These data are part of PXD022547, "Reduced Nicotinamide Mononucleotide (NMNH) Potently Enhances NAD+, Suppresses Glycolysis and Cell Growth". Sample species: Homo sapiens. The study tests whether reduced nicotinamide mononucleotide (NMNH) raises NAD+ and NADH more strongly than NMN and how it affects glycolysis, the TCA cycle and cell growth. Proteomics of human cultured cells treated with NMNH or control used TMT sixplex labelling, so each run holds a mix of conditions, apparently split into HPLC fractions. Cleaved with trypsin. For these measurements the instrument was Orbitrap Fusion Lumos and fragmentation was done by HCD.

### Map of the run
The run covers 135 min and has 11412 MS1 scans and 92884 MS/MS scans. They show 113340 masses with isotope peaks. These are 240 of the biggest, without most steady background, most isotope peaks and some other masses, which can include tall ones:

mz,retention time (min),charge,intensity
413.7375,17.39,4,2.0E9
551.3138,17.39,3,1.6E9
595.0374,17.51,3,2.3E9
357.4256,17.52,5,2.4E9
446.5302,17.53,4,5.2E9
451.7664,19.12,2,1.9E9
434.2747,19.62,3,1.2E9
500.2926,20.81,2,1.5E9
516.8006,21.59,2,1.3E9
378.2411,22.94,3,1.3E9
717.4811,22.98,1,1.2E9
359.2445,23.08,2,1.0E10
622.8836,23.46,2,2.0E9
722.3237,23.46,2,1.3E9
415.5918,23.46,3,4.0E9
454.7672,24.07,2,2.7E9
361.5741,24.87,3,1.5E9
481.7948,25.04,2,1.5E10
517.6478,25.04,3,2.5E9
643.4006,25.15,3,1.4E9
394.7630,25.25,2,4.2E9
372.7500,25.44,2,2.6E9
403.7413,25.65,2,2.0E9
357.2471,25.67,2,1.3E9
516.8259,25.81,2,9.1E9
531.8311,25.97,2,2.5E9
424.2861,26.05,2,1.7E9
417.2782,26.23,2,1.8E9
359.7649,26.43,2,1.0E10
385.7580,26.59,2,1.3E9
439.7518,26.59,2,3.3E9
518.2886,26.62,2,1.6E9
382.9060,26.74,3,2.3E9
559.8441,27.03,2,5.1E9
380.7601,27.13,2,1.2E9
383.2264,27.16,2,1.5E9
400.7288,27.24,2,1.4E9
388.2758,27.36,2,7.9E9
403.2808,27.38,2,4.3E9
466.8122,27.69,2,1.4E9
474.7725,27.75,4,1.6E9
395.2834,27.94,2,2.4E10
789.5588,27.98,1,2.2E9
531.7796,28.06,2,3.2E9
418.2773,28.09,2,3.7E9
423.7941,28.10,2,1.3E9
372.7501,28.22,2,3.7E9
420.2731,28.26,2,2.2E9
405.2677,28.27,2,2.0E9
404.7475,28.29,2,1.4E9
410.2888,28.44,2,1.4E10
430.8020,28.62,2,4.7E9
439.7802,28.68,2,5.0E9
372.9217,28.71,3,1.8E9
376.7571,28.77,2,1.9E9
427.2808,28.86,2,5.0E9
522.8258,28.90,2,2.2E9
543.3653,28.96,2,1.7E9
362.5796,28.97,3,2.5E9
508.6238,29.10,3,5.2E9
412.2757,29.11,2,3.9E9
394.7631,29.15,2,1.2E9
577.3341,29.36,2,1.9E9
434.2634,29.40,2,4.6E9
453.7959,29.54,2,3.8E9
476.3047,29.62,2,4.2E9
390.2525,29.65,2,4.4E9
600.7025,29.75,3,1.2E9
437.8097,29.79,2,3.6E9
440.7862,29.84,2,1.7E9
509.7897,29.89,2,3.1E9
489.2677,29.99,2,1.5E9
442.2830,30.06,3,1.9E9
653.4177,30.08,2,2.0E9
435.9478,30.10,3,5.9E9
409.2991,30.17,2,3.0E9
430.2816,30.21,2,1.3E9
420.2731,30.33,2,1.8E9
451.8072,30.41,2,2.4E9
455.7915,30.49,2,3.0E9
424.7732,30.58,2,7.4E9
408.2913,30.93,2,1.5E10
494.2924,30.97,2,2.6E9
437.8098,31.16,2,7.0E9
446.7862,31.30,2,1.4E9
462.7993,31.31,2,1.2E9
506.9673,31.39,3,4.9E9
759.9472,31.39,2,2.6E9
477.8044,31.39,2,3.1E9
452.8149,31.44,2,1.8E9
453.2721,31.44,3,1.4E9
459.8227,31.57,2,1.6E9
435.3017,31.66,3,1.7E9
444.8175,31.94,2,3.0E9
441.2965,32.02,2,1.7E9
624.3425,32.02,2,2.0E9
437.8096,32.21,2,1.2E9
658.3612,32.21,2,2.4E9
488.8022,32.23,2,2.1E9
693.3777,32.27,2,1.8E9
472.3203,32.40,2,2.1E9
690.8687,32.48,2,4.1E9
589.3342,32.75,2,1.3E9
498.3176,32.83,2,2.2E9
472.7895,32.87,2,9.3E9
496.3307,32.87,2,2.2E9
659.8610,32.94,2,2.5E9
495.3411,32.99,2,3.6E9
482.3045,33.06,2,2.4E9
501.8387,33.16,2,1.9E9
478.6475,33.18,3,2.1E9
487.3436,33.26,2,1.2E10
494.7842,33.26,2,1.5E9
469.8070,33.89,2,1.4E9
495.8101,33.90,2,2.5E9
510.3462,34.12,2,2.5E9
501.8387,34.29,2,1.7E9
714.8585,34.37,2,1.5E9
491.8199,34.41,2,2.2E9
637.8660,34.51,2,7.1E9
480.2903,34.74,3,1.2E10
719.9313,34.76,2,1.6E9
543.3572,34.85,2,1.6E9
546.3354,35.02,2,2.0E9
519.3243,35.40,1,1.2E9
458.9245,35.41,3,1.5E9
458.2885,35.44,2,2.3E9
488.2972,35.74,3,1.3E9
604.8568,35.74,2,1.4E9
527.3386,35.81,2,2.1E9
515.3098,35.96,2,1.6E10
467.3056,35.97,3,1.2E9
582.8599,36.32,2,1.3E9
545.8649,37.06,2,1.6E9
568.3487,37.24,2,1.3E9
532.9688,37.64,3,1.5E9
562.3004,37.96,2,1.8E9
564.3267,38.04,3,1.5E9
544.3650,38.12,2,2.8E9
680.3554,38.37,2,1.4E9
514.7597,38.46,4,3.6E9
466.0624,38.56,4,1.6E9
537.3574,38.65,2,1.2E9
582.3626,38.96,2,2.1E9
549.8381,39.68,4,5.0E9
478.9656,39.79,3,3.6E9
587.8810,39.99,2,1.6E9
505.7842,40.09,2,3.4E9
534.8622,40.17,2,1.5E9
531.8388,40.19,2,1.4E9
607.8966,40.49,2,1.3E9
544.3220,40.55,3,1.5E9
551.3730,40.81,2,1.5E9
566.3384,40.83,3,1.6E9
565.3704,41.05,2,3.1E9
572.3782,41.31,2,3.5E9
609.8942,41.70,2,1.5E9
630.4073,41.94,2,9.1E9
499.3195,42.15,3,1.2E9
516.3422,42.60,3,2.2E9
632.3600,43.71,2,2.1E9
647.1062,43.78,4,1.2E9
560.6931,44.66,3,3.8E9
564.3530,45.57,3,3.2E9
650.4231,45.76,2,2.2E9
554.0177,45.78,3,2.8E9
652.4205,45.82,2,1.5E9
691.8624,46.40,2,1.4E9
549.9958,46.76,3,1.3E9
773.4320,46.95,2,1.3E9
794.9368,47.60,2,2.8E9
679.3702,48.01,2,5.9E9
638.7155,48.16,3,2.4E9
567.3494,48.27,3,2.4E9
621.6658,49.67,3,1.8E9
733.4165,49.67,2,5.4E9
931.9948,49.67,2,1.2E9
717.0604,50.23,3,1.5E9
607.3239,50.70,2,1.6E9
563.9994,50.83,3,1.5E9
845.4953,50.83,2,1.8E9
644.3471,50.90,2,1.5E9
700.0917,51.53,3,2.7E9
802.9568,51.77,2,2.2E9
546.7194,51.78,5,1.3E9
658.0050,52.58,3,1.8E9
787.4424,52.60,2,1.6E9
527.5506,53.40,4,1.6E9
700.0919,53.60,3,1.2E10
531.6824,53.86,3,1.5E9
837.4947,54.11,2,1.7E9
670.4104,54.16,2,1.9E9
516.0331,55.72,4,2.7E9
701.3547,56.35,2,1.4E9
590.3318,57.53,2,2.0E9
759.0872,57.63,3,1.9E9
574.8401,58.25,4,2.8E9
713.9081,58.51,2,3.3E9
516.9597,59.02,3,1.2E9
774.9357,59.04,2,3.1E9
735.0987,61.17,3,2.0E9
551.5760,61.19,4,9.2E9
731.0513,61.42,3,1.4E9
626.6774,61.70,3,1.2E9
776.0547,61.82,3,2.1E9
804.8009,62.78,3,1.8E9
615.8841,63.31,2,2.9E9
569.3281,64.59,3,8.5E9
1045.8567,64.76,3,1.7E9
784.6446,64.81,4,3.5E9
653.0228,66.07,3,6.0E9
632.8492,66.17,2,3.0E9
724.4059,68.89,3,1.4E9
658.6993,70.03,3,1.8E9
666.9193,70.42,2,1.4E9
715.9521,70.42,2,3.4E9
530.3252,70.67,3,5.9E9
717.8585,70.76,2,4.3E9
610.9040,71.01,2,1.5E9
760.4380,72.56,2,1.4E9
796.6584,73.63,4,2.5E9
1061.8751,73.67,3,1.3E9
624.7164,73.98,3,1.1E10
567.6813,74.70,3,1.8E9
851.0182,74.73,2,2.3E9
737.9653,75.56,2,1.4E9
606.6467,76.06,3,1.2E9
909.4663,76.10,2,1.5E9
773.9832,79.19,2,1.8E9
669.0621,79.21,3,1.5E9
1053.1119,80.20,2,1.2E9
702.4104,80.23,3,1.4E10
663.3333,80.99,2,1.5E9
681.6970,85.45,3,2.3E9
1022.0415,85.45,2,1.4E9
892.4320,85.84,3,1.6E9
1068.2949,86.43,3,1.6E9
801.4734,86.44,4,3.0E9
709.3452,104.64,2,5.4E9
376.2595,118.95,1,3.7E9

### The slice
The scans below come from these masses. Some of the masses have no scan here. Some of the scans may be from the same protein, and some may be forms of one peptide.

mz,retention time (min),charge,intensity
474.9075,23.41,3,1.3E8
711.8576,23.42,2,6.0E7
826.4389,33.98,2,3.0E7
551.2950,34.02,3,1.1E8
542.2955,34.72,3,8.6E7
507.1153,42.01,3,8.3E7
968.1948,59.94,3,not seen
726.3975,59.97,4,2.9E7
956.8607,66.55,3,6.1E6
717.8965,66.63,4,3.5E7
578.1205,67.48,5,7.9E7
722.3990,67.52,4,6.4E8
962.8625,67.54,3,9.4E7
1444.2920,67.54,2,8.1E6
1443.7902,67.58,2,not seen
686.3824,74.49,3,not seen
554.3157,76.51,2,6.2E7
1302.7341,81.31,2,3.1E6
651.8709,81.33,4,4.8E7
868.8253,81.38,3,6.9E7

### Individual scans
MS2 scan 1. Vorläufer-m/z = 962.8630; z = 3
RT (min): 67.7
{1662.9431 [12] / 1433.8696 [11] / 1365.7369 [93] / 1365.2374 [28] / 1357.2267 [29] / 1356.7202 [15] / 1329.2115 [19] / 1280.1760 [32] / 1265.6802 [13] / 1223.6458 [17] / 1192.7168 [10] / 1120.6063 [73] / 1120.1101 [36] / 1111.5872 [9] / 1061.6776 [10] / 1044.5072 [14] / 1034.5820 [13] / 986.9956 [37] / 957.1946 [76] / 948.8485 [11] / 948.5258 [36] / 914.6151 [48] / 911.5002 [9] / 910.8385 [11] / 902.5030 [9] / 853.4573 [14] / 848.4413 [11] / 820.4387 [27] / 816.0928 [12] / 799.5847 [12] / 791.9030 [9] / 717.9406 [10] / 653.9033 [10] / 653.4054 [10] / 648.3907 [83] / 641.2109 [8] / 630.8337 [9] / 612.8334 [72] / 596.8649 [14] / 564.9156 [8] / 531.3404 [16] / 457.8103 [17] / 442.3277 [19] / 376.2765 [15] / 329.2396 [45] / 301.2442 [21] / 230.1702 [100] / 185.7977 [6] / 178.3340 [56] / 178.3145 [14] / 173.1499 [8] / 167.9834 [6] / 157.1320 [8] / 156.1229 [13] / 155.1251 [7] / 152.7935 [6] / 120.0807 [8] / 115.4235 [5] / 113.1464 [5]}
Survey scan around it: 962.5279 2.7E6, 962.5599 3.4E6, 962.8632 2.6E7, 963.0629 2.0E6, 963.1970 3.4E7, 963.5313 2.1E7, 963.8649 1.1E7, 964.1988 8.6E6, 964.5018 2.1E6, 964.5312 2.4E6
Top hit: (tmt)-VIK(tmt)DFMIQGGDFTRGDGTGGK(tmt) [secure]
From: Peptidyl-prolyl cis-trans isomerase B (PPIB, P23284)
Annotated peaks: 120.0807 F immonium, 230.1702 intact tag, 301.2442 a1, 329.2396 b1, 376.2765 y1, 442.3277 b2, 457.8103 b4++, 531.3404 b5++, 596.8649 b6++, 612.8334 y10++, 648.3907 y5, 653.4054 b7++, 653.9033 b7++ M+1, 799.5847 b3, 820.4387 y7, 853.4573 y20+++, 914.6151 b4, 957.1946 precursor-NH3+++, 986.9956 y17++, 1044.5072 y18++, 1061.6776 b5, 1111.5872 b16-NH3++, 1120.1101 b16++, 1120.6063 b16++ M+1, 1192.7168 b6, 1433.8696 b8, 1662.9431 b11

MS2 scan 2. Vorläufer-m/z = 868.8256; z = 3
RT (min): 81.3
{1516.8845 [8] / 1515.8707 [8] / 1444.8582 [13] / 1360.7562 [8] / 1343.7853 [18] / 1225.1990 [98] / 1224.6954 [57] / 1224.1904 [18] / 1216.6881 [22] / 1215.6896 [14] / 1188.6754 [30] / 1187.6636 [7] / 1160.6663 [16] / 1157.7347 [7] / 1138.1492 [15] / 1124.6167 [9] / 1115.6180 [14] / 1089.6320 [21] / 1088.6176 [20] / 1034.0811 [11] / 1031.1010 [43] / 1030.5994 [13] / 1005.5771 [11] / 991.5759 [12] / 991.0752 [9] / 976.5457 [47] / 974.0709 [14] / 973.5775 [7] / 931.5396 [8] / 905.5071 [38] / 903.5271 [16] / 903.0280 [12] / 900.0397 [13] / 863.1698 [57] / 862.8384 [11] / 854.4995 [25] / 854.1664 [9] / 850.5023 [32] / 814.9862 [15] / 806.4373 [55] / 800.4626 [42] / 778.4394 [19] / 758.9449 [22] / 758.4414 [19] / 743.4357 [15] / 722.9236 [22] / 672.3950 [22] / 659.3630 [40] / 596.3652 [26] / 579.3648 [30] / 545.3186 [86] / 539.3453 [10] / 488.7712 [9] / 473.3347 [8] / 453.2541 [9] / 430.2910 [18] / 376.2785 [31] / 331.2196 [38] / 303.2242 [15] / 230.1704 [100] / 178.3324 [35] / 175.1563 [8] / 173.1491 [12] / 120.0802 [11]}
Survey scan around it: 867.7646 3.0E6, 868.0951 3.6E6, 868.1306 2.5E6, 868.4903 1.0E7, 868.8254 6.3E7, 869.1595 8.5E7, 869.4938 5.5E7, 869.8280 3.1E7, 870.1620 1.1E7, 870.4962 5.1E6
Top hit: (tmt)-TVDNFVALATGEK(tmt)GFGYK(tmt) [secure]
From: Peptidyl-prolyl cis-trans isomerase B (PPIB, P23284)
Annotated peaks: 120.0802 F immonium, 303.2242 a1, 331.2196 b1, 376.2785 y1, 430.2910 b2, 539.3453 y2, 545.3186 b3, 579.3648 y6++, 596.3652 y3, 659.3630 b4, 672.3950 y8++, 722.9236 y9++, 743.4357 y4, 758.4414 y10++, 758.9449 y10++ M+1, 778.4394 a5, 800.4626 y5, 806.4373 b5, 814.9862 y11++, 850.5023 y12++, 862.8384 precursor-H2O+++, 863.1698 precursor-NH3+++, 900.0397 y13++, 903.0280 b13++, 903.5271 b13++ M+1, 905.5071 b6, 931.5396 b14++, 973.5775 y14++, 974.0709 y14++ M+1, 976.5457 b7, 1030.5994 y15++, 1089.6320 b8, 1157.7347 y6, 1160.6663 b9, 1343.7853 y8, 1444.8582 y9, 1515.8707 y10, 1516.8845 y10 M+1

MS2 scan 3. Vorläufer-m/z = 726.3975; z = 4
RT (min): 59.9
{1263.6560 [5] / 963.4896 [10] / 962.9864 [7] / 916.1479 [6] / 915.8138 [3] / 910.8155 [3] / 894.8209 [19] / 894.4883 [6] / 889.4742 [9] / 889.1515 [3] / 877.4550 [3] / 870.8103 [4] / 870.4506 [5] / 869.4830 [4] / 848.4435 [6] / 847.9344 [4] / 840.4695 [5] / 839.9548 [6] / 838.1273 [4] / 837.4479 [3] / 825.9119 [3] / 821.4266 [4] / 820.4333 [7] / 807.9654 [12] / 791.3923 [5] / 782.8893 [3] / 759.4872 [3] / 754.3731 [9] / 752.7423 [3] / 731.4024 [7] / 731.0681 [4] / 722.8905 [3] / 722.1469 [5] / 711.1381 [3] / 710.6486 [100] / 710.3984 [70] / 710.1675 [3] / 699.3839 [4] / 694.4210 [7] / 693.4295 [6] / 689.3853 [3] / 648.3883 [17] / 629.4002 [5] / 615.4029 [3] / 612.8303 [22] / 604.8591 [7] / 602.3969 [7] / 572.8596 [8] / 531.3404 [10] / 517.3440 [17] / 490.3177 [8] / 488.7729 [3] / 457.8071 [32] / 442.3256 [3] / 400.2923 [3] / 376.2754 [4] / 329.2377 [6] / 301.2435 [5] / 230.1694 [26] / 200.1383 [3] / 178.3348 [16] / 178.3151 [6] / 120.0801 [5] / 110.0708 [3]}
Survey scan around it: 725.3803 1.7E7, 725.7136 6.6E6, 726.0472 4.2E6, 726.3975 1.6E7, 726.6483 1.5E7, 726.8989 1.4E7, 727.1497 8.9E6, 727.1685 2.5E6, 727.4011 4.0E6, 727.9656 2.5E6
Against scan 1, the neutral mass is about 15.99 Da heavier. The peaks in common include that scan's b1, b2, b4++, b5++, y1, y5, y7 and y10++. Moved by the same mass, divided by the ion's charge: that scan's b6++ to 604.8591.
Top hit: (tmt)-VIK(tmt)DFM(ox)IQGGDFTRGDGTGGK(tmt) [secure]
From: Peptidyl-prolyl cis-trans isomerase B (PPIB, P23284)
Annotated peaks: 120.0801 F immonium, 230.1694 intact tag, 301.2435 a1, 329.2377 b1, 376.2754 y1, 400.2923 b3++, 442.3256 b2, 457.8071 b4++, 488.7729 y8++, 490.3177 y3, 531.3404 b5++, 604.8591 b6++, 612.8303 y10++, 648.3883 y5, 710.3984 precursor-CH4SO++++, 710.6486 precursor-CH4SO++++ M+1, 722.1469 precursor-NH3++++, 791.3923 y14++, 820.4333 y7, 847.9344 y15++, 848.4435 y15++ M+1

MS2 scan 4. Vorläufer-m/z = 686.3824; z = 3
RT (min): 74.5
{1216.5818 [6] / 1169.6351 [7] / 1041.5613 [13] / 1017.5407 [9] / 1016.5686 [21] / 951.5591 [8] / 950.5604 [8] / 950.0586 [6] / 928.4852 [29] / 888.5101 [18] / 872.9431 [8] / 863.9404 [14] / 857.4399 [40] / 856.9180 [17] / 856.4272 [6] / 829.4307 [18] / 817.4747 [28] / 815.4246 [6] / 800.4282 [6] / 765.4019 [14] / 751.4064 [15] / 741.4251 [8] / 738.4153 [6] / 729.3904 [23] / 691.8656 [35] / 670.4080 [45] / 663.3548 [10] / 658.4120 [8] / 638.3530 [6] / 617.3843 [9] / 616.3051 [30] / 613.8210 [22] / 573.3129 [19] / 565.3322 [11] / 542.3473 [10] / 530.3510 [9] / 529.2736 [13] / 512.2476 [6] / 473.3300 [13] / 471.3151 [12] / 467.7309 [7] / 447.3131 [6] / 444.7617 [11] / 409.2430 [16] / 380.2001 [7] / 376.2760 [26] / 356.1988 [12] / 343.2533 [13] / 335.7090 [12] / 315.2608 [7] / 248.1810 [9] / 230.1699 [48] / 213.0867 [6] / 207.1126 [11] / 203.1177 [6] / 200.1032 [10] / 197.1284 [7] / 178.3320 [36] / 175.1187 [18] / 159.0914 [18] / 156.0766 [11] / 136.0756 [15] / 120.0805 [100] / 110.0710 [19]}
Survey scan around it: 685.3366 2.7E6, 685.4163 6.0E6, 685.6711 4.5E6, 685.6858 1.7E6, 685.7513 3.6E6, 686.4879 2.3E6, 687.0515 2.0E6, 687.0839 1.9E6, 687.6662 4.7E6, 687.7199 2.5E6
Top hit: (tmt)-IQAQFAQLAQLSPQER [secure]
From: Signal transducer and activator of transcription 5A (STAT5A, P42229)
Annotated peaks: 120.0805 F immonium, 175.1187 y1, 200.1032 int(QA), 230.1699 intact tag, 315.2608 a1, 343.2533 b1, 356.1988 y6-H2O++, 471.3151 b2, 512.2476 y4-NH3, 529.2736 y4, 542.3473 b3, 616.3051 y5, 670.4080 b4, 729.3904 y6, 817.4747 b5, 857.4399 y7, 888.5101 b6, 928.4852 y8, 1016.5686 b7, 1041.5613 y9, 1169.6351 y10

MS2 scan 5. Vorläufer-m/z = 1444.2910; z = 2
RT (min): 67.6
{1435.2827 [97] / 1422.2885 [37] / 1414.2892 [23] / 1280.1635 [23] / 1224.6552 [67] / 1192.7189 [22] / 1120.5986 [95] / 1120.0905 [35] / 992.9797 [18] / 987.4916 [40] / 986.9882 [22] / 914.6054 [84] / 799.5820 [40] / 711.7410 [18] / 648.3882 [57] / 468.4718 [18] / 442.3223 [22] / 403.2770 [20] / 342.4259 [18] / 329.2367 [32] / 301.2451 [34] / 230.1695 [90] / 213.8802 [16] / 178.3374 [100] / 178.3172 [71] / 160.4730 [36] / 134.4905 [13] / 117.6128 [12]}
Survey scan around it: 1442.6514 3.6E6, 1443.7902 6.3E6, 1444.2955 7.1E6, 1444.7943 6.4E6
Top hit: (tmt)-VIK(tmt)DFMIQGGDFTRGDGTGGK(tmt) as its M+1 isotope [probable]
From: Peptidyl-prolyl cis-trans isomerase B (PPIB, P23284)
Annotated peaks: 230.1695 intact tag, 301.2451 a1, 329.2367 b1, 442.3223 b2, 648.3882 y5, 799.5820 b3, 914.6054 b4, 986.9882 y17++, 987.4916 y17++ M+1, 1120.0905 b16++, 1120.5986 b16++ M+1, 1192.7189 b6, 1224.6552 y10, 1435.2827 precursor-NH3++

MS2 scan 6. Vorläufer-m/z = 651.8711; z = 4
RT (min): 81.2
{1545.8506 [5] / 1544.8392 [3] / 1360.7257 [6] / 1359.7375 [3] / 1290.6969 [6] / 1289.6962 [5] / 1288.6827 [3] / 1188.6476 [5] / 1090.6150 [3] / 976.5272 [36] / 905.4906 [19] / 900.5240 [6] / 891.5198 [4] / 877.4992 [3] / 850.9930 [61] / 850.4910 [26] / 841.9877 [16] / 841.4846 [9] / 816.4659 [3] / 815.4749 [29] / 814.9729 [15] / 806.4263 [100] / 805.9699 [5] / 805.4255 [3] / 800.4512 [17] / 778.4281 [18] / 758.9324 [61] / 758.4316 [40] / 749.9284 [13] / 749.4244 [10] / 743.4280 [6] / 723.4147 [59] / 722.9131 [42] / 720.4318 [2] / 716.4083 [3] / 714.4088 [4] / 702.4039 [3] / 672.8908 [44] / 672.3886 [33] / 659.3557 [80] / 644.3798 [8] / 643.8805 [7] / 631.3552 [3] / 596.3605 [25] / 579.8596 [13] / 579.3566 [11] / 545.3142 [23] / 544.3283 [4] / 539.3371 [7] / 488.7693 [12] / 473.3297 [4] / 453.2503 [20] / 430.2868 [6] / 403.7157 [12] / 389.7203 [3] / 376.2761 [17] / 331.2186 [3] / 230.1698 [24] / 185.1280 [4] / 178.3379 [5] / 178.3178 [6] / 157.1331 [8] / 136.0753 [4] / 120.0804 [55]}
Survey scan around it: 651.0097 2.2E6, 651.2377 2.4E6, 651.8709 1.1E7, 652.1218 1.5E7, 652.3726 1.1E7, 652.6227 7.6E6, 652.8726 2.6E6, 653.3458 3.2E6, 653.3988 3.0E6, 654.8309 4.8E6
The same neutral mass as scan 2, at another charge and at about the same time. Shared peaks include that scan's y4, y5, y6++, y8++, y9++, y10++, y11++ and y12++.
Top hit: (tmt)-TVDNFVALATGEK(tmt)GFGYK(tmt) [secure]
From: Peptidyl-prolyl cis-trans isomerase B (PPIB, P23284)
Annotated peaks: 120.0804 F immonium, 136.0753 Y immonium, 157.1331 int(AL-CO), 185.1280 int(AL), 230.1698 intact tag, 331.2186 b1, 376.2761 y1, 430.2868 b2, 539.3371 y2, 544.3283 int(GEK(tmt)), 545.3142 b3, 579.3566 y6++, 579.8596 y6++ M+1, 596.3605 y3, 643.8805 y7++, 644.3798 y7++ M+1, 659.3557 b4, 672.3886 y8++, 672.8908 y8++ M+1, 722.9131 y9++, 723.4147 y9++ M+1, 743.4280 y4, 749.4244 y10-H2O++, 749.9284 y10-H2O++ M+1, 758.4316 y10++, 758.9324 y10++ M+1, 778.4281 a5, 800.4512 y5, 805.9699 y11-H2O++, 806.4263 b5, 814.9729 y11++, 815.4749 y11++ M+1, 841.4846 y12-H2O++, 841.9877 y12-NH3++, 850.4910 y12++, 877.4992 a6, 891.5198 y13-NH3++, 905.4906 b6, 976.5272 b7

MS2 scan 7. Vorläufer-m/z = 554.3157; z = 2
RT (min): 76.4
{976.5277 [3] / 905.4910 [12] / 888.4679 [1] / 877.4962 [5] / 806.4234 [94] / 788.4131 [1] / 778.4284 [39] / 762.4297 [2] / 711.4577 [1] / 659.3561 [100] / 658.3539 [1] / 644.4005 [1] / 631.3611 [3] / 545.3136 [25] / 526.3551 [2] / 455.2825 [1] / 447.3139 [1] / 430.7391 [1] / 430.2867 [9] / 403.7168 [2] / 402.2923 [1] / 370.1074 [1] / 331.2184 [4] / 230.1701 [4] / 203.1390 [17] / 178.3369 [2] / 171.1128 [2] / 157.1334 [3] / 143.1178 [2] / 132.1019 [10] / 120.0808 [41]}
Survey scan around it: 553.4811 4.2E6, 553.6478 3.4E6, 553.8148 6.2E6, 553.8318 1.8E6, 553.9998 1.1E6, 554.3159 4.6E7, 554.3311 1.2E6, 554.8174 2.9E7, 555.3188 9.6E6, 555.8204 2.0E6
Against scan 2, this peptide measures about 1496.84 Da lighter. Shared peaks include scan 2's b1, b2, b3, b4, b5, b6 and b7.
Top hit: (tmt)-TVDNFVAL [secure]
From: Peptidyl-prolyl cis-trans isomerase B (PPIB, P23284)
Annotated peaks: 120.0808 F immonium, 132.1019 y1, 143.1178 int(VA-CO), 171.1128 int(VA), 203.1390 y2, 230.1701 intact tag, 331.2184 b1, 402.2923 a2, 430.2867 b2, 545.3136 b3, 631.3611 a4, 659.3561 b4, 778.4284 a5, 788.4131 b5-H2O, 806.4234 b5, 877.4962 a6, 888.4679 b6-NH3, 905.4910 b6, 976.5277 b7

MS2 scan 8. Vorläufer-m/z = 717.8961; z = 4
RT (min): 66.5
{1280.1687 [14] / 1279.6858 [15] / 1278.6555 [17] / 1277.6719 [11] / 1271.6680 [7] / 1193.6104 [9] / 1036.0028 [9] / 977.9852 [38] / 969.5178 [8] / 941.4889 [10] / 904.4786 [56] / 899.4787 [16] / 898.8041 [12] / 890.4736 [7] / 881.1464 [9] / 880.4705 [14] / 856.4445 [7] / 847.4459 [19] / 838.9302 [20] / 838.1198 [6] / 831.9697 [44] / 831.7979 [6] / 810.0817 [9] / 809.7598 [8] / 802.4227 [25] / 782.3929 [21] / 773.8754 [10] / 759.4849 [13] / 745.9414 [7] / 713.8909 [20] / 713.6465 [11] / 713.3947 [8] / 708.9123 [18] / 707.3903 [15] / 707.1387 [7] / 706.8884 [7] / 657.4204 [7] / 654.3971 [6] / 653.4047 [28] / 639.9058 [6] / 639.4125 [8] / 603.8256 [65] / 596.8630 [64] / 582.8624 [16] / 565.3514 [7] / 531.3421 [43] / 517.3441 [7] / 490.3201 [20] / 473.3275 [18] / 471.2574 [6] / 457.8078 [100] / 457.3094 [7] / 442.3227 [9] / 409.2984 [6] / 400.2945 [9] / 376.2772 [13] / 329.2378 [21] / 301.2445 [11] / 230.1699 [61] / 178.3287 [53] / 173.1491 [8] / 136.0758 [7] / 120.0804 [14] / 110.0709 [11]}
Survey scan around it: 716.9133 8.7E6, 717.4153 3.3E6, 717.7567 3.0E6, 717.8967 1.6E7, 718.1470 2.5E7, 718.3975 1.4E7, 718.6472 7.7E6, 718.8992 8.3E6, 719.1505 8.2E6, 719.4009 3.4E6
Relative to scan 1, the neutral mass is about 18.01 Da lighter. Recurring here: scan 1's b1, b2, b4++, b5++, b6++, b7++ and y1. Shifted by that mass, divided by the ion's charge: that scan's y7 to 802.4227, y10++ to 603.8256, y17++ to 977.9852, y20+++ to 847.4459.
Top hit: (tmt)-VIK(tmt)DFMIQGGDFTRGD(-h2o)GTGGK(tmt) [uncertain] or (tmt)-VIK(tmt)DFMIQGGDFTRGDGT(-h2o)GGK(tmt) [outside chance]
Localization is not certain.
From: Peptidyl-prolyl cis-trans isomerase B (PPIB, P23284)
Annotated peaks (top candidate): 120.0804 F immonium, 230.1699 intact tag, 301.2445 a1, 329.2378 b1, 376.2772 y1, 400.2945 b3++, 442.3227 b2, 457.8078 b4++, 471.2574 y8-NH3++, 490.3201 y3, 531.3421 b5++, 596.8630 b6++, 603.8256 y10++, 653.4047 b7++, 708.9123 b8-NH3++, 713.3947 precursor-H2O++++, 713.6465 precursor-NH3++++, 713.8909 precursor-NH3++++ M+1, 745.9414 b9++, 773.8754 y14-NH3++, 782.3929 y14++, 802.4227 y7, 809.7598 y19+++, 831.9697 b11++, 838.9302 y15++, 847.4459 y20+++, 977.9852 y17++

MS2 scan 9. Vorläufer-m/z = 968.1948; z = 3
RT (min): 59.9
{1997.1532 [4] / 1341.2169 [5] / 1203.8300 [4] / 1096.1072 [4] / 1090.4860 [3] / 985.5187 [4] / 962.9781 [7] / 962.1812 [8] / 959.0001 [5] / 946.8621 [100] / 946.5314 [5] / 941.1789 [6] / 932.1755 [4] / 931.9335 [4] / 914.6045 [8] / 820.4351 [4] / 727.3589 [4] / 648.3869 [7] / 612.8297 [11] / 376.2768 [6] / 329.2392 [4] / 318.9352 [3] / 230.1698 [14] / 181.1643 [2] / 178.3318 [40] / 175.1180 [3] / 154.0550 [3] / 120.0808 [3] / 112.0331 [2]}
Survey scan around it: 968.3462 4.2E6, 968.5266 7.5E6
Same neutral mass as scan 3, at another charge and at about the same time. Recurring here: scan 3's b1, y1, y5, y7 and y10++.
Top hit: (tmt)-VIK(tmt)DFM(ox)IQGGDFTRGDGTGGK(tmt) [probable]
From: Peptidyl-prolyl cis-trans isomerase B (PPIB, P23284)
Annotated peaks: 120.0808 F immonium, 230.1698 intact tag, 329.2392 b1, 376.2768 y1, 612.8297 y10++, 648.3869 y5, 727.3589 y13++, 820.4351 y7, 914.6045 b4, 946.8621 precursor-CH4SO+++, 962.1812 precursor-H2O+++

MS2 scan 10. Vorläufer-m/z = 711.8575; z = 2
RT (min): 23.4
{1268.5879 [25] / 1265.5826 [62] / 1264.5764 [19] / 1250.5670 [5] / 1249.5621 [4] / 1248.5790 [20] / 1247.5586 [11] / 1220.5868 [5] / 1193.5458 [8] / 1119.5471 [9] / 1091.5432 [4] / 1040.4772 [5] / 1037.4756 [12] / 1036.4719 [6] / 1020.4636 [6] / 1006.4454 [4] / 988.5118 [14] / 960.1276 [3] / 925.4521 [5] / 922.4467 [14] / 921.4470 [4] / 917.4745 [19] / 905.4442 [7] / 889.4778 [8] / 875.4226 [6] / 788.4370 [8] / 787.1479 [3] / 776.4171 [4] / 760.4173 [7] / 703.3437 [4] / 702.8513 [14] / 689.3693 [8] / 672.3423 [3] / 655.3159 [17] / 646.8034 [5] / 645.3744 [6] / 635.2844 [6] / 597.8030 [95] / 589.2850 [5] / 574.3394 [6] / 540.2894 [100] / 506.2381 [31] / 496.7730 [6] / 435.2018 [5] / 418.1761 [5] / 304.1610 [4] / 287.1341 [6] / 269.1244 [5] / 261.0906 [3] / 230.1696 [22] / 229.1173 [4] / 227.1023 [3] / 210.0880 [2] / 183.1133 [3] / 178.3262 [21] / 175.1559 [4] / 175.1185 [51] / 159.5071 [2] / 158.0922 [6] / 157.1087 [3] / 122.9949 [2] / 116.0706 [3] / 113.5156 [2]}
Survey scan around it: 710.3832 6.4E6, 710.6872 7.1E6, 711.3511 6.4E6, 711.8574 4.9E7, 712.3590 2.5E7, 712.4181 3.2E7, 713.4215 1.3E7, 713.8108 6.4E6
Top hit: IDDSK(tmt)EAMER [secure]
From: Transformer-2 protein homolog alpha (TRA2A, Q13595)
Annotated peaks: 157.1087 y1-H2O, 158.0922 y1-NH3, 175.1185 y1, 229.1173 b2, 230.1696 intact tag, 261.0906 int(ME), 287.1341 y2-NH3, 304.1610 y2, 418.1761 y3-NH3, 435.2018 y3, 496.7730 y6++, 506.2381 y4, 540.2894 y7++, 574.3394 int(SK(tmt)E), 589.2850 y8-NH3++, 597.8030 y8++, 635.2844 y5, 645.3744 int(SK(tmt)EA), 646.8034 y9-NH3++, 655.3159 y9++, 689.3693 int(DSK(tmt)E), 702.8513 precursor-H2O++, 703.3437 precursor-NH3++, 788.4370 b5, 889.4778 a6, 917.4745 b6, 988.5118 b7, 1119.5471 b8

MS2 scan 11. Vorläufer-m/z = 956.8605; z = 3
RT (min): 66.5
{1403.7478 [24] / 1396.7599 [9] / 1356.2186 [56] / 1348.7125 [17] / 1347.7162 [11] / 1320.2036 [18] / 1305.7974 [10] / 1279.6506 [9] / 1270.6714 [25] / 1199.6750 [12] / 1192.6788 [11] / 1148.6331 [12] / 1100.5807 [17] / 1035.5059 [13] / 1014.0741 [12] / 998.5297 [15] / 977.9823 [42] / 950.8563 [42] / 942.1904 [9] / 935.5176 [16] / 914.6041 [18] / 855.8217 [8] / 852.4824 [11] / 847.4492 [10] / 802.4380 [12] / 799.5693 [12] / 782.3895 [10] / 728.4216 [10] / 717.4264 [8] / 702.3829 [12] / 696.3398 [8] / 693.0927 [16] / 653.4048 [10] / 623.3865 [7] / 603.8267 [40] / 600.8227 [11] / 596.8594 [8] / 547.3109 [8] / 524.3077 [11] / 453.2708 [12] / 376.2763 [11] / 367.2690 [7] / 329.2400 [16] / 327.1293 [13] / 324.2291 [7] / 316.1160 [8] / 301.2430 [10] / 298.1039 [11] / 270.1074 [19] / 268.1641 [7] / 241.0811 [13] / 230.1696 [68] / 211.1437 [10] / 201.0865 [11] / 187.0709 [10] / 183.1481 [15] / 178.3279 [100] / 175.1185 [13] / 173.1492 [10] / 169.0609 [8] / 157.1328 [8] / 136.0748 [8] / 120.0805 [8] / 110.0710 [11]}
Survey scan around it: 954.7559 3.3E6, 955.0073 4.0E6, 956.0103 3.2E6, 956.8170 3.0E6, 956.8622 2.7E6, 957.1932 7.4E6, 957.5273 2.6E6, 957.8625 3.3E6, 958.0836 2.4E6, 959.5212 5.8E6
Top hit: (tmt)-VIK(tmt)DFMIQGGDFTRGD(-h2o)GTGGK(tmt) [uncertain] or (tmt)-VIK(tmt)DFMIQGGDFTRGDGT(-h2o)GGK(tmt) [outside chance] or (tmt)-VIK(tmt)DFMIQGGDFT(-h2o)RGDGTGGK(tmt) [outside chance]
Localization is not certain.
From: Peptidyl-prolyl cis-trans isomerase B (PPIB, P23284)
Annotated peaks (top candidate): 120.0805 F immonium, 230.1696 intact tag, 301.2430 a1, 329.2400 b1, 376.2763 y1, 596.8594 b6++, 603.8267 y10++, 653.4048 b7++, 717.4264 b8++, 782.3895 y14++, 799.5693 b3, 802.4380 y7, 847.4492 y20+++, 914.6041 b4, 950.8563 precursor-H2O+++, 977.9823 y17++, 1035.5059 y18++, 1270.6714 y20++, 1305.7974 b7

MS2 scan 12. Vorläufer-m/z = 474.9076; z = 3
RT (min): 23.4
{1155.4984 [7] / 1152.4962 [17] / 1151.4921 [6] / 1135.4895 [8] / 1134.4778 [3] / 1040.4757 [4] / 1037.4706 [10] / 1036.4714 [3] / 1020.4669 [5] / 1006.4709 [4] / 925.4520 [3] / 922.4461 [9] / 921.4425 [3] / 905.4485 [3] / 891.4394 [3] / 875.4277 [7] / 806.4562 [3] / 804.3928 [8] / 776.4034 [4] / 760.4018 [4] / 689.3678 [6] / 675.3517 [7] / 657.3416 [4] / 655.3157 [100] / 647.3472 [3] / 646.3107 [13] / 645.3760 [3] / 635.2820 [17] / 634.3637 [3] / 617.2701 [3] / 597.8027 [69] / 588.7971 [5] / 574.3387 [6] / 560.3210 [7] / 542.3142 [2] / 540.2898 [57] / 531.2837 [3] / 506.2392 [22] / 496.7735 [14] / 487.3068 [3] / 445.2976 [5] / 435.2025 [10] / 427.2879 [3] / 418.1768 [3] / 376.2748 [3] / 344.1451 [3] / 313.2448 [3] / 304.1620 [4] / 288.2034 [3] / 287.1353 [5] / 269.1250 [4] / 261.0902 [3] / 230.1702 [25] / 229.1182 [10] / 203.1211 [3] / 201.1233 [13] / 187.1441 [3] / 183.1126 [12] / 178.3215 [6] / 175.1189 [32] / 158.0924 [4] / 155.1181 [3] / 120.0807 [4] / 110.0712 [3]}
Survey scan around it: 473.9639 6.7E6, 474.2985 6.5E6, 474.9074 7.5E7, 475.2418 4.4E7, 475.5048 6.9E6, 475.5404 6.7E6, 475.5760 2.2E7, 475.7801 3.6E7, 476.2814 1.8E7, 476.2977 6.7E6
The same neutral mass as scan 10, at another charge and at about the same time. Shared peaks include that scan's y2, y3, y4, y5, y6++, y7++, y8++ and y9++.
Top hit: IDDSK(tmt)EAMER [secure]
From: Transformer-2 protein homolog alpha (TRA2A, Q13595)
Annotated peaks: 158.0924 y1-NH3, 175.1189 y1, 201.1233 a2, 229.1182 b2, 230.1702 intact tag, 261.0902 int(ME), 287.1353 y2-NH3, 304.1620 y2, 344.1451 b3, 418.1768 y3-NH3, 427.2879 int(SK(tmt)-H2O), 435.2025 y3, 445.2976 int(SK(tmt)), 487.3068 int(K(tmt)E), 496.7735 y6++, 506.2392 y4, 531.2837 y7-H2O++, 540.2898 y7++, 542.3142 int(DSK(tmt)-H2O), 560.3210 int(DSK(tmt)), 574.3387 int(SK(tmt)E), 588.7971 y8-H2O++, 597.8027 y8++, 617.2701 y5-H2O, 635.2820 y5, 645.3760 int(SK(tmt)EA), 646.3107 y9-H2O++, 655.3157 y9++, 675.3517 int(DDSK(tmt)), 689.3678 int(DSK(tmt)E)

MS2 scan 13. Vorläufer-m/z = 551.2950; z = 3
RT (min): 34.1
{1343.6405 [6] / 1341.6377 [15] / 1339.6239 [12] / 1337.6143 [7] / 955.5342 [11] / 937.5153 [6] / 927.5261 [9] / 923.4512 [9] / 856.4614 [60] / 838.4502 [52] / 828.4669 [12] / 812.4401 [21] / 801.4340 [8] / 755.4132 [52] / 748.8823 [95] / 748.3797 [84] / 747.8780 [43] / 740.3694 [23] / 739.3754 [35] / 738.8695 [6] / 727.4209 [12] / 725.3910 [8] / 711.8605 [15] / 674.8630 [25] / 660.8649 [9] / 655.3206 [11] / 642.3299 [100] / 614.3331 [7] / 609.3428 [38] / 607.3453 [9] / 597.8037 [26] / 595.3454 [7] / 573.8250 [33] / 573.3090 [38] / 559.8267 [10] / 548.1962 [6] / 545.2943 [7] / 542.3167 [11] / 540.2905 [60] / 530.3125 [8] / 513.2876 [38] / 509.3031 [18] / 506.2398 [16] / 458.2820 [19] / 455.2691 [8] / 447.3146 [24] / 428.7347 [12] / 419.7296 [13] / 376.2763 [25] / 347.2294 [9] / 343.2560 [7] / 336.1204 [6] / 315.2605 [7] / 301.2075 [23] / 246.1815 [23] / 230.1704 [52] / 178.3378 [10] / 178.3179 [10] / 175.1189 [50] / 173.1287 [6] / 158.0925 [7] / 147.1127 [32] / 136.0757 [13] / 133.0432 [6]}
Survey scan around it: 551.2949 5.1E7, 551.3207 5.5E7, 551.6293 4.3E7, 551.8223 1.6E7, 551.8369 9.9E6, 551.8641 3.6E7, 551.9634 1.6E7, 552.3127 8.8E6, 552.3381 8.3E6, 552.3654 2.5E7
Against scan 12, this peptide measures about 229.16 Da heavier. Recurring here: that scan's y1, y4, y7++, y8++ and y9++. Shifted by that mass: scan 12's b2 to 458.2820, b3 to 573.3090.
Top hit: (tmt)-IDDSK(tmt)EAMER [secure]
From: Transformer-2 protein homolog alpha (TRA2A, Q13595)
Annotated peaks: 158.0925 y1-NH3, 175.1189 y1, 230.1704 intact tag, 315.2605 a1, 343.2560 b1, 458.2820 b2, 506.2398 y4, 509.3031 b5++, 540.2905 y7++, 545.2943 precursor-H2O+++, 573.3090 b3, 573.8250 b6++, 597.8037 y8++, 609.3428 b7++, 642.3299 b4-H2O, 655.3206 y9++, 674.8630 b8++

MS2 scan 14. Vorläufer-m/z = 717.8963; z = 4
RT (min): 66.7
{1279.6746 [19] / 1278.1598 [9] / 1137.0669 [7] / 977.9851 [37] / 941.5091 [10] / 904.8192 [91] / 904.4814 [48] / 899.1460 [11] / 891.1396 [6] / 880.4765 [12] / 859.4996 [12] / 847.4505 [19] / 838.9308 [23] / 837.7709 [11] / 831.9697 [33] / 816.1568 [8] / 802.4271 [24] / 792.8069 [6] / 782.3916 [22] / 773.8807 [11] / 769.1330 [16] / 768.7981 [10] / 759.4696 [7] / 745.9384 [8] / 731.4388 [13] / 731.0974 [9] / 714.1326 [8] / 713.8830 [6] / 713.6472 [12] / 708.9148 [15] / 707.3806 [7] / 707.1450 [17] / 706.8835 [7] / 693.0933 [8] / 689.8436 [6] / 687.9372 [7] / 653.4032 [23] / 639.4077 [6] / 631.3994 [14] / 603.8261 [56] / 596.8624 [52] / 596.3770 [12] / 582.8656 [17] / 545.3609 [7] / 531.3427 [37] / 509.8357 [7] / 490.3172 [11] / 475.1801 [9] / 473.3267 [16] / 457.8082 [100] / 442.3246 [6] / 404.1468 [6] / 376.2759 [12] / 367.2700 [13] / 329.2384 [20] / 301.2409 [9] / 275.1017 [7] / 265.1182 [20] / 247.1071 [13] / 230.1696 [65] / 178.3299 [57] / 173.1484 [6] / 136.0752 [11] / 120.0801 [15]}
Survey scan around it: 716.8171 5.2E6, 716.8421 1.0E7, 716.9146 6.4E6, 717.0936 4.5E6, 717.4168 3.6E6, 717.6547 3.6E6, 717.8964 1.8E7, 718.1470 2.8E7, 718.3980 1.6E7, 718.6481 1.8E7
Relative to scan 1, this peptide measures about 18.01 Da lighter. Recurring here: scan 1's b1, b2, b4++, b5++, b6++, b7++ and y1. Moved by the same mass, divided by the ion's charge: scan 1's y7 to 802.4271, y10++ to 603.8261, y17++ to 977.9851, y20+++ to 847.4505.
Top hit: (tmt)-VIK(tmt)DFMIQGGDFTRGD(-h2o)GTGGK(tmt) [uncertain] or (tmt)-VIK(tmt)DFMIQGGDFTRGDGT(-h2o)GGK(tmt) [outside chance]
Localization is not certain.
From: Peptidyl-prolyl cis-trans isomerase B (PPIB, P23284)
Annotated peaks (top candidate): 120.0801 F immonium, 230.1696 intact tag, 301.2409 a1, 329.2384 b1, 376.2759 y1, 442.3246 b2, 457.8082 b4++, 490.3172 y3, 531.3427 b5++, 596.8624 b6++, 603.8261 y10++, 653.4032 b7++, 689.8436 y12++, 708.9148 b8-NH3++, 713.6472 precursor-NH3++++, 745.9384 b9++, 773.8807 y14-NH3++, 782.3916 y14++, 802.4271 y7, 831.9697 b11++, 838.9308 y15++, 847.4505 y20+++, 941.5091 y8-NH3, 977.9851 y17++

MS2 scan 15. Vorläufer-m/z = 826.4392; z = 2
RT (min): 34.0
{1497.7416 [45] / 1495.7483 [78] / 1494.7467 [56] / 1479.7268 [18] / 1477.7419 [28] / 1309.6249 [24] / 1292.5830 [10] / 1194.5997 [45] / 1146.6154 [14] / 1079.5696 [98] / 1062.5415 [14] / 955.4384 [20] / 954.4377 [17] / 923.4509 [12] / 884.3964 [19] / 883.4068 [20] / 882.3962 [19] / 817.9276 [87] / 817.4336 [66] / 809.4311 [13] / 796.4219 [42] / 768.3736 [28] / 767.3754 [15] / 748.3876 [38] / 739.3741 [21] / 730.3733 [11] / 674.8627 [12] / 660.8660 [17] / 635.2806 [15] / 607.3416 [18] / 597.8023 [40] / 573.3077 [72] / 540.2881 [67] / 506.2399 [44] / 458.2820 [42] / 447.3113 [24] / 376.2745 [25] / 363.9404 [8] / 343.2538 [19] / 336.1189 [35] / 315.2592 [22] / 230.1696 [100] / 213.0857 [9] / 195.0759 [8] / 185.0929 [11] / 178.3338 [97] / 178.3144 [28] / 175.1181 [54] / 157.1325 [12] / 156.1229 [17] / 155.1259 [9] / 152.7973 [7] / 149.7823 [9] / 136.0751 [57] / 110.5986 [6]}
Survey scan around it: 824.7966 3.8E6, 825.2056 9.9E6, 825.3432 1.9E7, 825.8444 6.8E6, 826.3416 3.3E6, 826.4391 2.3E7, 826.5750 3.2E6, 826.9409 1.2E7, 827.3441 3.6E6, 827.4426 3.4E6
Same neutral mass as scan 13, at another charge and at about the same time. Shared peaks include that scan's b1, b2, b3, b8++, y1, y4, y7++ and y8++.
Top hit: (tmt)-IDDSK(tmt)EAMER [secure]
From: Transformer-2 protein homolog alpha (TRA2A, Q13595)
Annotated peaks: 175.1181 y1, 230.1696 intact tag, 315.2592 a1, 343.2538 b1, 458.2820 b2, 506.2399 y4, 540.2881 y7++, 573.3077 b3, 597.8023 y8++, 635.2806 y5, 674.8627 b8++, 730.3733 b9-H2O++, 817.4336 precursor-H2O++, 817.9276 precursor-NH3++, 1062.5415 y7-NH3, 1079.5696 y7, 1194.5997 y8, 1309.6249 y9

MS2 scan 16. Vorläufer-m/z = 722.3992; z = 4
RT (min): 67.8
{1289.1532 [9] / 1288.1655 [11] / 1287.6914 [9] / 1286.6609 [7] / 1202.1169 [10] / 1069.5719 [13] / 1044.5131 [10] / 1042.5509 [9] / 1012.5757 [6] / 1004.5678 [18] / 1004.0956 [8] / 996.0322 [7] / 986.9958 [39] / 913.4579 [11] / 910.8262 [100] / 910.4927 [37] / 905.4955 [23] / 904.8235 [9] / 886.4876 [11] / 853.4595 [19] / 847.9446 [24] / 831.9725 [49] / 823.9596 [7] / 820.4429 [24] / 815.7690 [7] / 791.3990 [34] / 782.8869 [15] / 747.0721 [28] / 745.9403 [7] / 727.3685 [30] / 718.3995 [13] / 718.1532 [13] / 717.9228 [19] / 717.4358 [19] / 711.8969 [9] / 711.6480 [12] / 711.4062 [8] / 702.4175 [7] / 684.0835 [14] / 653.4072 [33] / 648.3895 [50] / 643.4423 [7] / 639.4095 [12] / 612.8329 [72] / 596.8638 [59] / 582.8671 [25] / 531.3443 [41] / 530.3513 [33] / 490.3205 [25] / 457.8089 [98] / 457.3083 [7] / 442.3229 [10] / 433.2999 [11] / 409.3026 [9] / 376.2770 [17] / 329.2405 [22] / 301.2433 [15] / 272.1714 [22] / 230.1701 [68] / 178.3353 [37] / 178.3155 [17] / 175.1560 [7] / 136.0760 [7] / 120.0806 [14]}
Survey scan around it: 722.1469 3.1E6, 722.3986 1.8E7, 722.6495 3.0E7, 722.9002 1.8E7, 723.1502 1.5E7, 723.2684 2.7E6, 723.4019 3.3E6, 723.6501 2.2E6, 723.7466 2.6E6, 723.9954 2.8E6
Same neutral mass as scan 1, at another charge and at about the same time. Shared peaks include scan 1's b7++, y1, y5, y7, y10++, y17++, y18++ and y20+++.
Top hit: (tmt)-VIK(tmt)DFMIQGGDFTRGDGTGGK(tmt) [secure]
From: Peptidyl-prolyl cis-trans isomerase B (PPIB, P23284)
Annotated peaks: 120.0806 F immonium, 230.1701 intact tag, 301.2433 a1, 329.2405 b1, 376.2770 y1, 433.2999 y2, 442.3229 b2, 457.8089 b4++, 490.3205 y3, 531.3443 b5++, 596.8638 b6++, 612.8329 y10++, 648.3895 y5, 653.4072 b7++, 717.4358 b8++, 727.3685 y13++, 745.9403 b9++, 747.0721 b16+++, 782.8869 y14-NH3++, 791.3990 y14++, 815.7690 y19+++, 820.4429 y7, 831.9725 b11++, 847.9446 y15++, 853.4595 y20+++, 913.4579 y16++, 986.9958 y17++, 1044.5131 y18++

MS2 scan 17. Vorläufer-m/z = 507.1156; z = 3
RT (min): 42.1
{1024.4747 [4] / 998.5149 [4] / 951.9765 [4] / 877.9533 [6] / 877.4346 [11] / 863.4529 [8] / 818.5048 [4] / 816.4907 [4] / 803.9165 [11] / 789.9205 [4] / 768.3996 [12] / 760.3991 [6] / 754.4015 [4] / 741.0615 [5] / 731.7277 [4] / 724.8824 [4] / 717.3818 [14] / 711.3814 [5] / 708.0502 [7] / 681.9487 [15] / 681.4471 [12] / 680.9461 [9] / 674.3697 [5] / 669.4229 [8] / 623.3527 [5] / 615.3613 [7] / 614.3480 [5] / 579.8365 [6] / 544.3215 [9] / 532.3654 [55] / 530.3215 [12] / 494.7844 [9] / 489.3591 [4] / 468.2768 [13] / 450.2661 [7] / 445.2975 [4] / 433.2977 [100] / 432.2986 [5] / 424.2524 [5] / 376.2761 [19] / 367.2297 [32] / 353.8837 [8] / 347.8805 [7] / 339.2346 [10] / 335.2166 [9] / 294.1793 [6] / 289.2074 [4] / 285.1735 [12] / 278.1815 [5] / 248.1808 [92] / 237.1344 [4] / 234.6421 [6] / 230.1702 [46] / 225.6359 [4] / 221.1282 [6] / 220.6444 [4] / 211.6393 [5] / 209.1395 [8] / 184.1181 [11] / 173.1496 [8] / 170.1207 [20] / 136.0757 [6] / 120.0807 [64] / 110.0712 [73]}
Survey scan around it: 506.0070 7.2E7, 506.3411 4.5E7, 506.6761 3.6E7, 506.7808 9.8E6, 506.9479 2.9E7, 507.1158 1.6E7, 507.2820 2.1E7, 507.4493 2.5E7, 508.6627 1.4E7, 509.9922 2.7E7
Top hit: no peptide assigned

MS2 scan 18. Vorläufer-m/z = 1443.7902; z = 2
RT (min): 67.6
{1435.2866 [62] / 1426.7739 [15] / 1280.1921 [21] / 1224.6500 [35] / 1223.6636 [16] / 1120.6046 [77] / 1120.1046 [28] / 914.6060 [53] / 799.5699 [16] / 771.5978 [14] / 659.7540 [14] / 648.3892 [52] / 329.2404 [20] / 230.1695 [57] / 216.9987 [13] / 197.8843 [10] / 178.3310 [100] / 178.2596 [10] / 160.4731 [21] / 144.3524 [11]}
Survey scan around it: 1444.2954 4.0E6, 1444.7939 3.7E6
The same neutral mass as scan 1, at another charge and at about the same time. The peaks in common include that scan's b1, b3, b4, b16++ and y5.
Top hit: (tmt)-VIK(tmt)DFMIQGGDFTRGDGTGGK(tmt) [probable]
From: Peptidyl-prolyl cis-trans isomerase B (PPIB, P23284)
Annotated peaks: 230.1695 intact tag, 329.2404 b1, 648.3892 y5, 771.5978 a3, 799.5699 b3, 914.6060 b4, 1120.1046 b16++, 1224.6500 y10, 1435.2866 precursor-NH3++

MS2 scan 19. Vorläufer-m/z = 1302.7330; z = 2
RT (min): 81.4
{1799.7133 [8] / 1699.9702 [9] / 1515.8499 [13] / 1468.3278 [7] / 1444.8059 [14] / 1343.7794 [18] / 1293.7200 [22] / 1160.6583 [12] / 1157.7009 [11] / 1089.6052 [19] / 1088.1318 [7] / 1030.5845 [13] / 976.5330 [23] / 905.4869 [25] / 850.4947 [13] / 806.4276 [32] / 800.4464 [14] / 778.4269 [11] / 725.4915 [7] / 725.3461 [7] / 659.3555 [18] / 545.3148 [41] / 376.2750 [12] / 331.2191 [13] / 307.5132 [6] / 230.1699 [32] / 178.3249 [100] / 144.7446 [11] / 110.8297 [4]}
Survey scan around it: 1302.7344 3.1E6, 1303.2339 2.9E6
Same neutral mass as scan 2, in a different charge state and at about the same time. Shared peaks include scan 2's b7, b9, y1, y5, y8, y10, y12++ and y15++.
Top hit: (tmt)-TVDNFVALATGEK(tmt)GFGYK(tmt) [secure]
From: Peptidyl-prolyl cis-trans isomerase B (PPIB, P23284)
Annotated peaks: 230.1699 intact tag, 331.2191 b1, 376.2750 y1, 545.3148 b3, 659.3555 b4, 778.4269 a5, 800.4464 y5, 806.4276 b5, 850.4947 y12++, 905.4869 b6, 976.5330 b7, 1030.5845 y15++, 1089.6052 b8, 1157.7009 y6, 1160.6583 b9, 1293.7200 precursor-H2O++, 1343.7794 y8, 1444.8059 y9, 1515.8499 y10, 1699.9702 y12

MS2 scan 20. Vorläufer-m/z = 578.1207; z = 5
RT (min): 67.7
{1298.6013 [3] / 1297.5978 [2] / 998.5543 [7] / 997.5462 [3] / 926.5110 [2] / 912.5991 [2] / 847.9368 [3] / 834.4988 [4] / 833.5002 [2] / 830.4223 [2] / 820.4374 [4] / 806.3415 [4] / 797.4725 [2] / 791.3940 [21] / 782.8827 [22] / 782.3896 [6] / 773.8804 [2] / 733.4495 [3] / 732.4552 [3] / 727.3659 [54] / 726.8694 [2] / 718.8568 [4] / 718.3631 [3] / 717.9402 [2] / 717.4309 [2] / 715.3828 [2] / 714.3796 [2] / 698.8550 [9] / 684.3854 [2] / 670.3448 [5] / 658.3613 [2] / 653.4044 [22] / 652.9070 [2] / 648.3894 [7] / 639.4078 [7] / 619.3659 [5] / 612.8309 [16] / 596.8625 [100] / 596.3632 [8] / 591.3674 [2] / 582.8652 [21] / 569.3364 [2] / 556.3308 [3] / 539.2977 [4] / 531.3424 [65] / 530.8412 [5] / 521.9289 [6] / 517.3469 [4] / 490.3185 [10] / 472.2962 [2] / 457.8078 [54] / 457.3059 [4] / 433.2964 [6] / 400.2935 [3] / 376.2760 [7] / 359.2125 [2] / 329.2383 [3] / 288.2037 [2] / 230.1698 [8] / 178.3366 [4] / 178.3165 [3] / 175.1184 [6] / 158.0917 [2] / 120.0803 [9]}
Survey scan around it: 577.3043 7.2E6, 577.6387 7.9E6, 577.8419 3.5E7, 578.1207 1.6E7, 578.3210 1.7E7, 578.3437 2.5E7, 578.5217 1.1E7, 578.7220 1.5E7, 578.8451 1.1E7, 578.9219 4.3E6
The same neutral mass as scan 1, at another charge and at about the same time. The peaks in common include scan 1's b4++, b5++, b6++, b7++, y1, y5, y7 and y10++.
Top hit: (tmt)-VIK(tmt)DFMIQGGDFTRGDGTGGK(tmt) [secure]
From: Peptidyl-prolyl cis-trans isomerase B (PPIB, P23284)
Annotated peaks: 120.0803 F immonium, 230.1698 intact tag, 329.2383 b1, 376.2760 y1, 400.2935 b3++, 433.2964 y2, 457.8078 b4++, 490.3185 y3, 531.3424 b5++, 539.2977 y9++, 591.3674 y4, 596.8625 b6++, 612.8309 y10++, 648.3894 y5, 653.4044 b7++, 670.3448 y11++, 698.8550 y12++, 717.4309 b8++, 718.3631 y13-H2O++, 718.8568 y13-NH3++, 727.3659 y13++, 733.4495 int(IK(tmt)DF), 782.3896 y14-H2O++, 782.8827 y14-NH3++, 791.3940 y14++, 820.4374 y7, 847.9368 y15++

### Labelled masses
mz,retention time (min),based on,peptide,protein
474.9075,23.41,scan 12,IDDSK(tmt)EAMER,TRA2A
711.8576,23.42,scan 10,IDDSK(tmt)EAMER,TRA2A
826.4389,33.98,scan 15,(tmt)-IDDSK(tmt)EAMER,TRA2A
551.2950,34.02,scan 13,(tmt)-IDDSK(tmt)EAMER,TRA2A
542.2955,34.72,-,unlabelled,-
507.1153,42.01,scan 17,unlabelled,-
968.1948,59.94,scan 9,(tmt)-VIK(tmt)DFM(ox)IQGGDFTRGDGTGGK(tmt),PPIB
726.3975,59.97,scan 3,(tmt)-VIK(tmt)DFM(ox)IQGGDFTRGDGTGGK(tmt),PPIB
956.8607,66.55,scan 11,(tmt)-VIK(tmt)DFMIQGGDFTRGD(-h2o)GTGGK(tmt) (site uncertain),PPIB
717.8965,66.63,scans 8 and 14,(tmt)-VIK(tmt)DFMIQGGDFTRGD(-h2o)GTGGK(tmt) (site uncertain),PPIB
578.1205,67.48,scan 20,(tmt)-VIK(tmt)DFMIQGGDFTRGDGTGGK(tmt),PPIB
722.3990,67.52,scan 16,(tmt)-VIK(tmt)DFMIQGGDFTRGDGTGGK(tmt),PPIB
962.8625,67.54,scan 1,(tmt)-VIK(tmt)DFMIQGGDFTRGDGTGGK(tmt),PPIB
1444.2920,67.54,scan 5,(tmt)-VIK(tmt)DFMIQGGDFTRGDGTGGK(tmt) as its M+1 isotope,PPIB
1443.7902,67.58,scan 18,(tmt)-VIK(tmt)DFMIQGGDFTRGDGTGGK(tmt),PPIB
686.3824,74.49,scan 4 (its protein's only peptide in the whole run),(tmt)-IQAQFAQLAQLSPQER,STAT5A (rests on one peptide)
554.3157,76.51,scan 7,(tmt)-TVDNFVAL,PPIB
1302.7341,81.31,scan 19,(tmt)-TVDNFVALATGEK(tmt)GFGYK(tmt),PPIB
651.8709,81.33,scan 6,(tmt)-TVDNFVALATGEK(tmt)GFGYK(tmt),PPIB
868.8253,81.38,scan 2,(tmt)-TVDNFVALATGEK(tmt)GFGYK(tmt),PPIB

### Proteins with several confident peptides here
- Scans 1, 2, 3, 5, 6, 7, 8, 9, 11, 14, 16, 18, 19 and 20: 3 peptides of Peptidyl-prolyl cis-trans isomerase B (PPIB, P23284). These scans cover residues 72-89 and 96-116 of its 216 residues.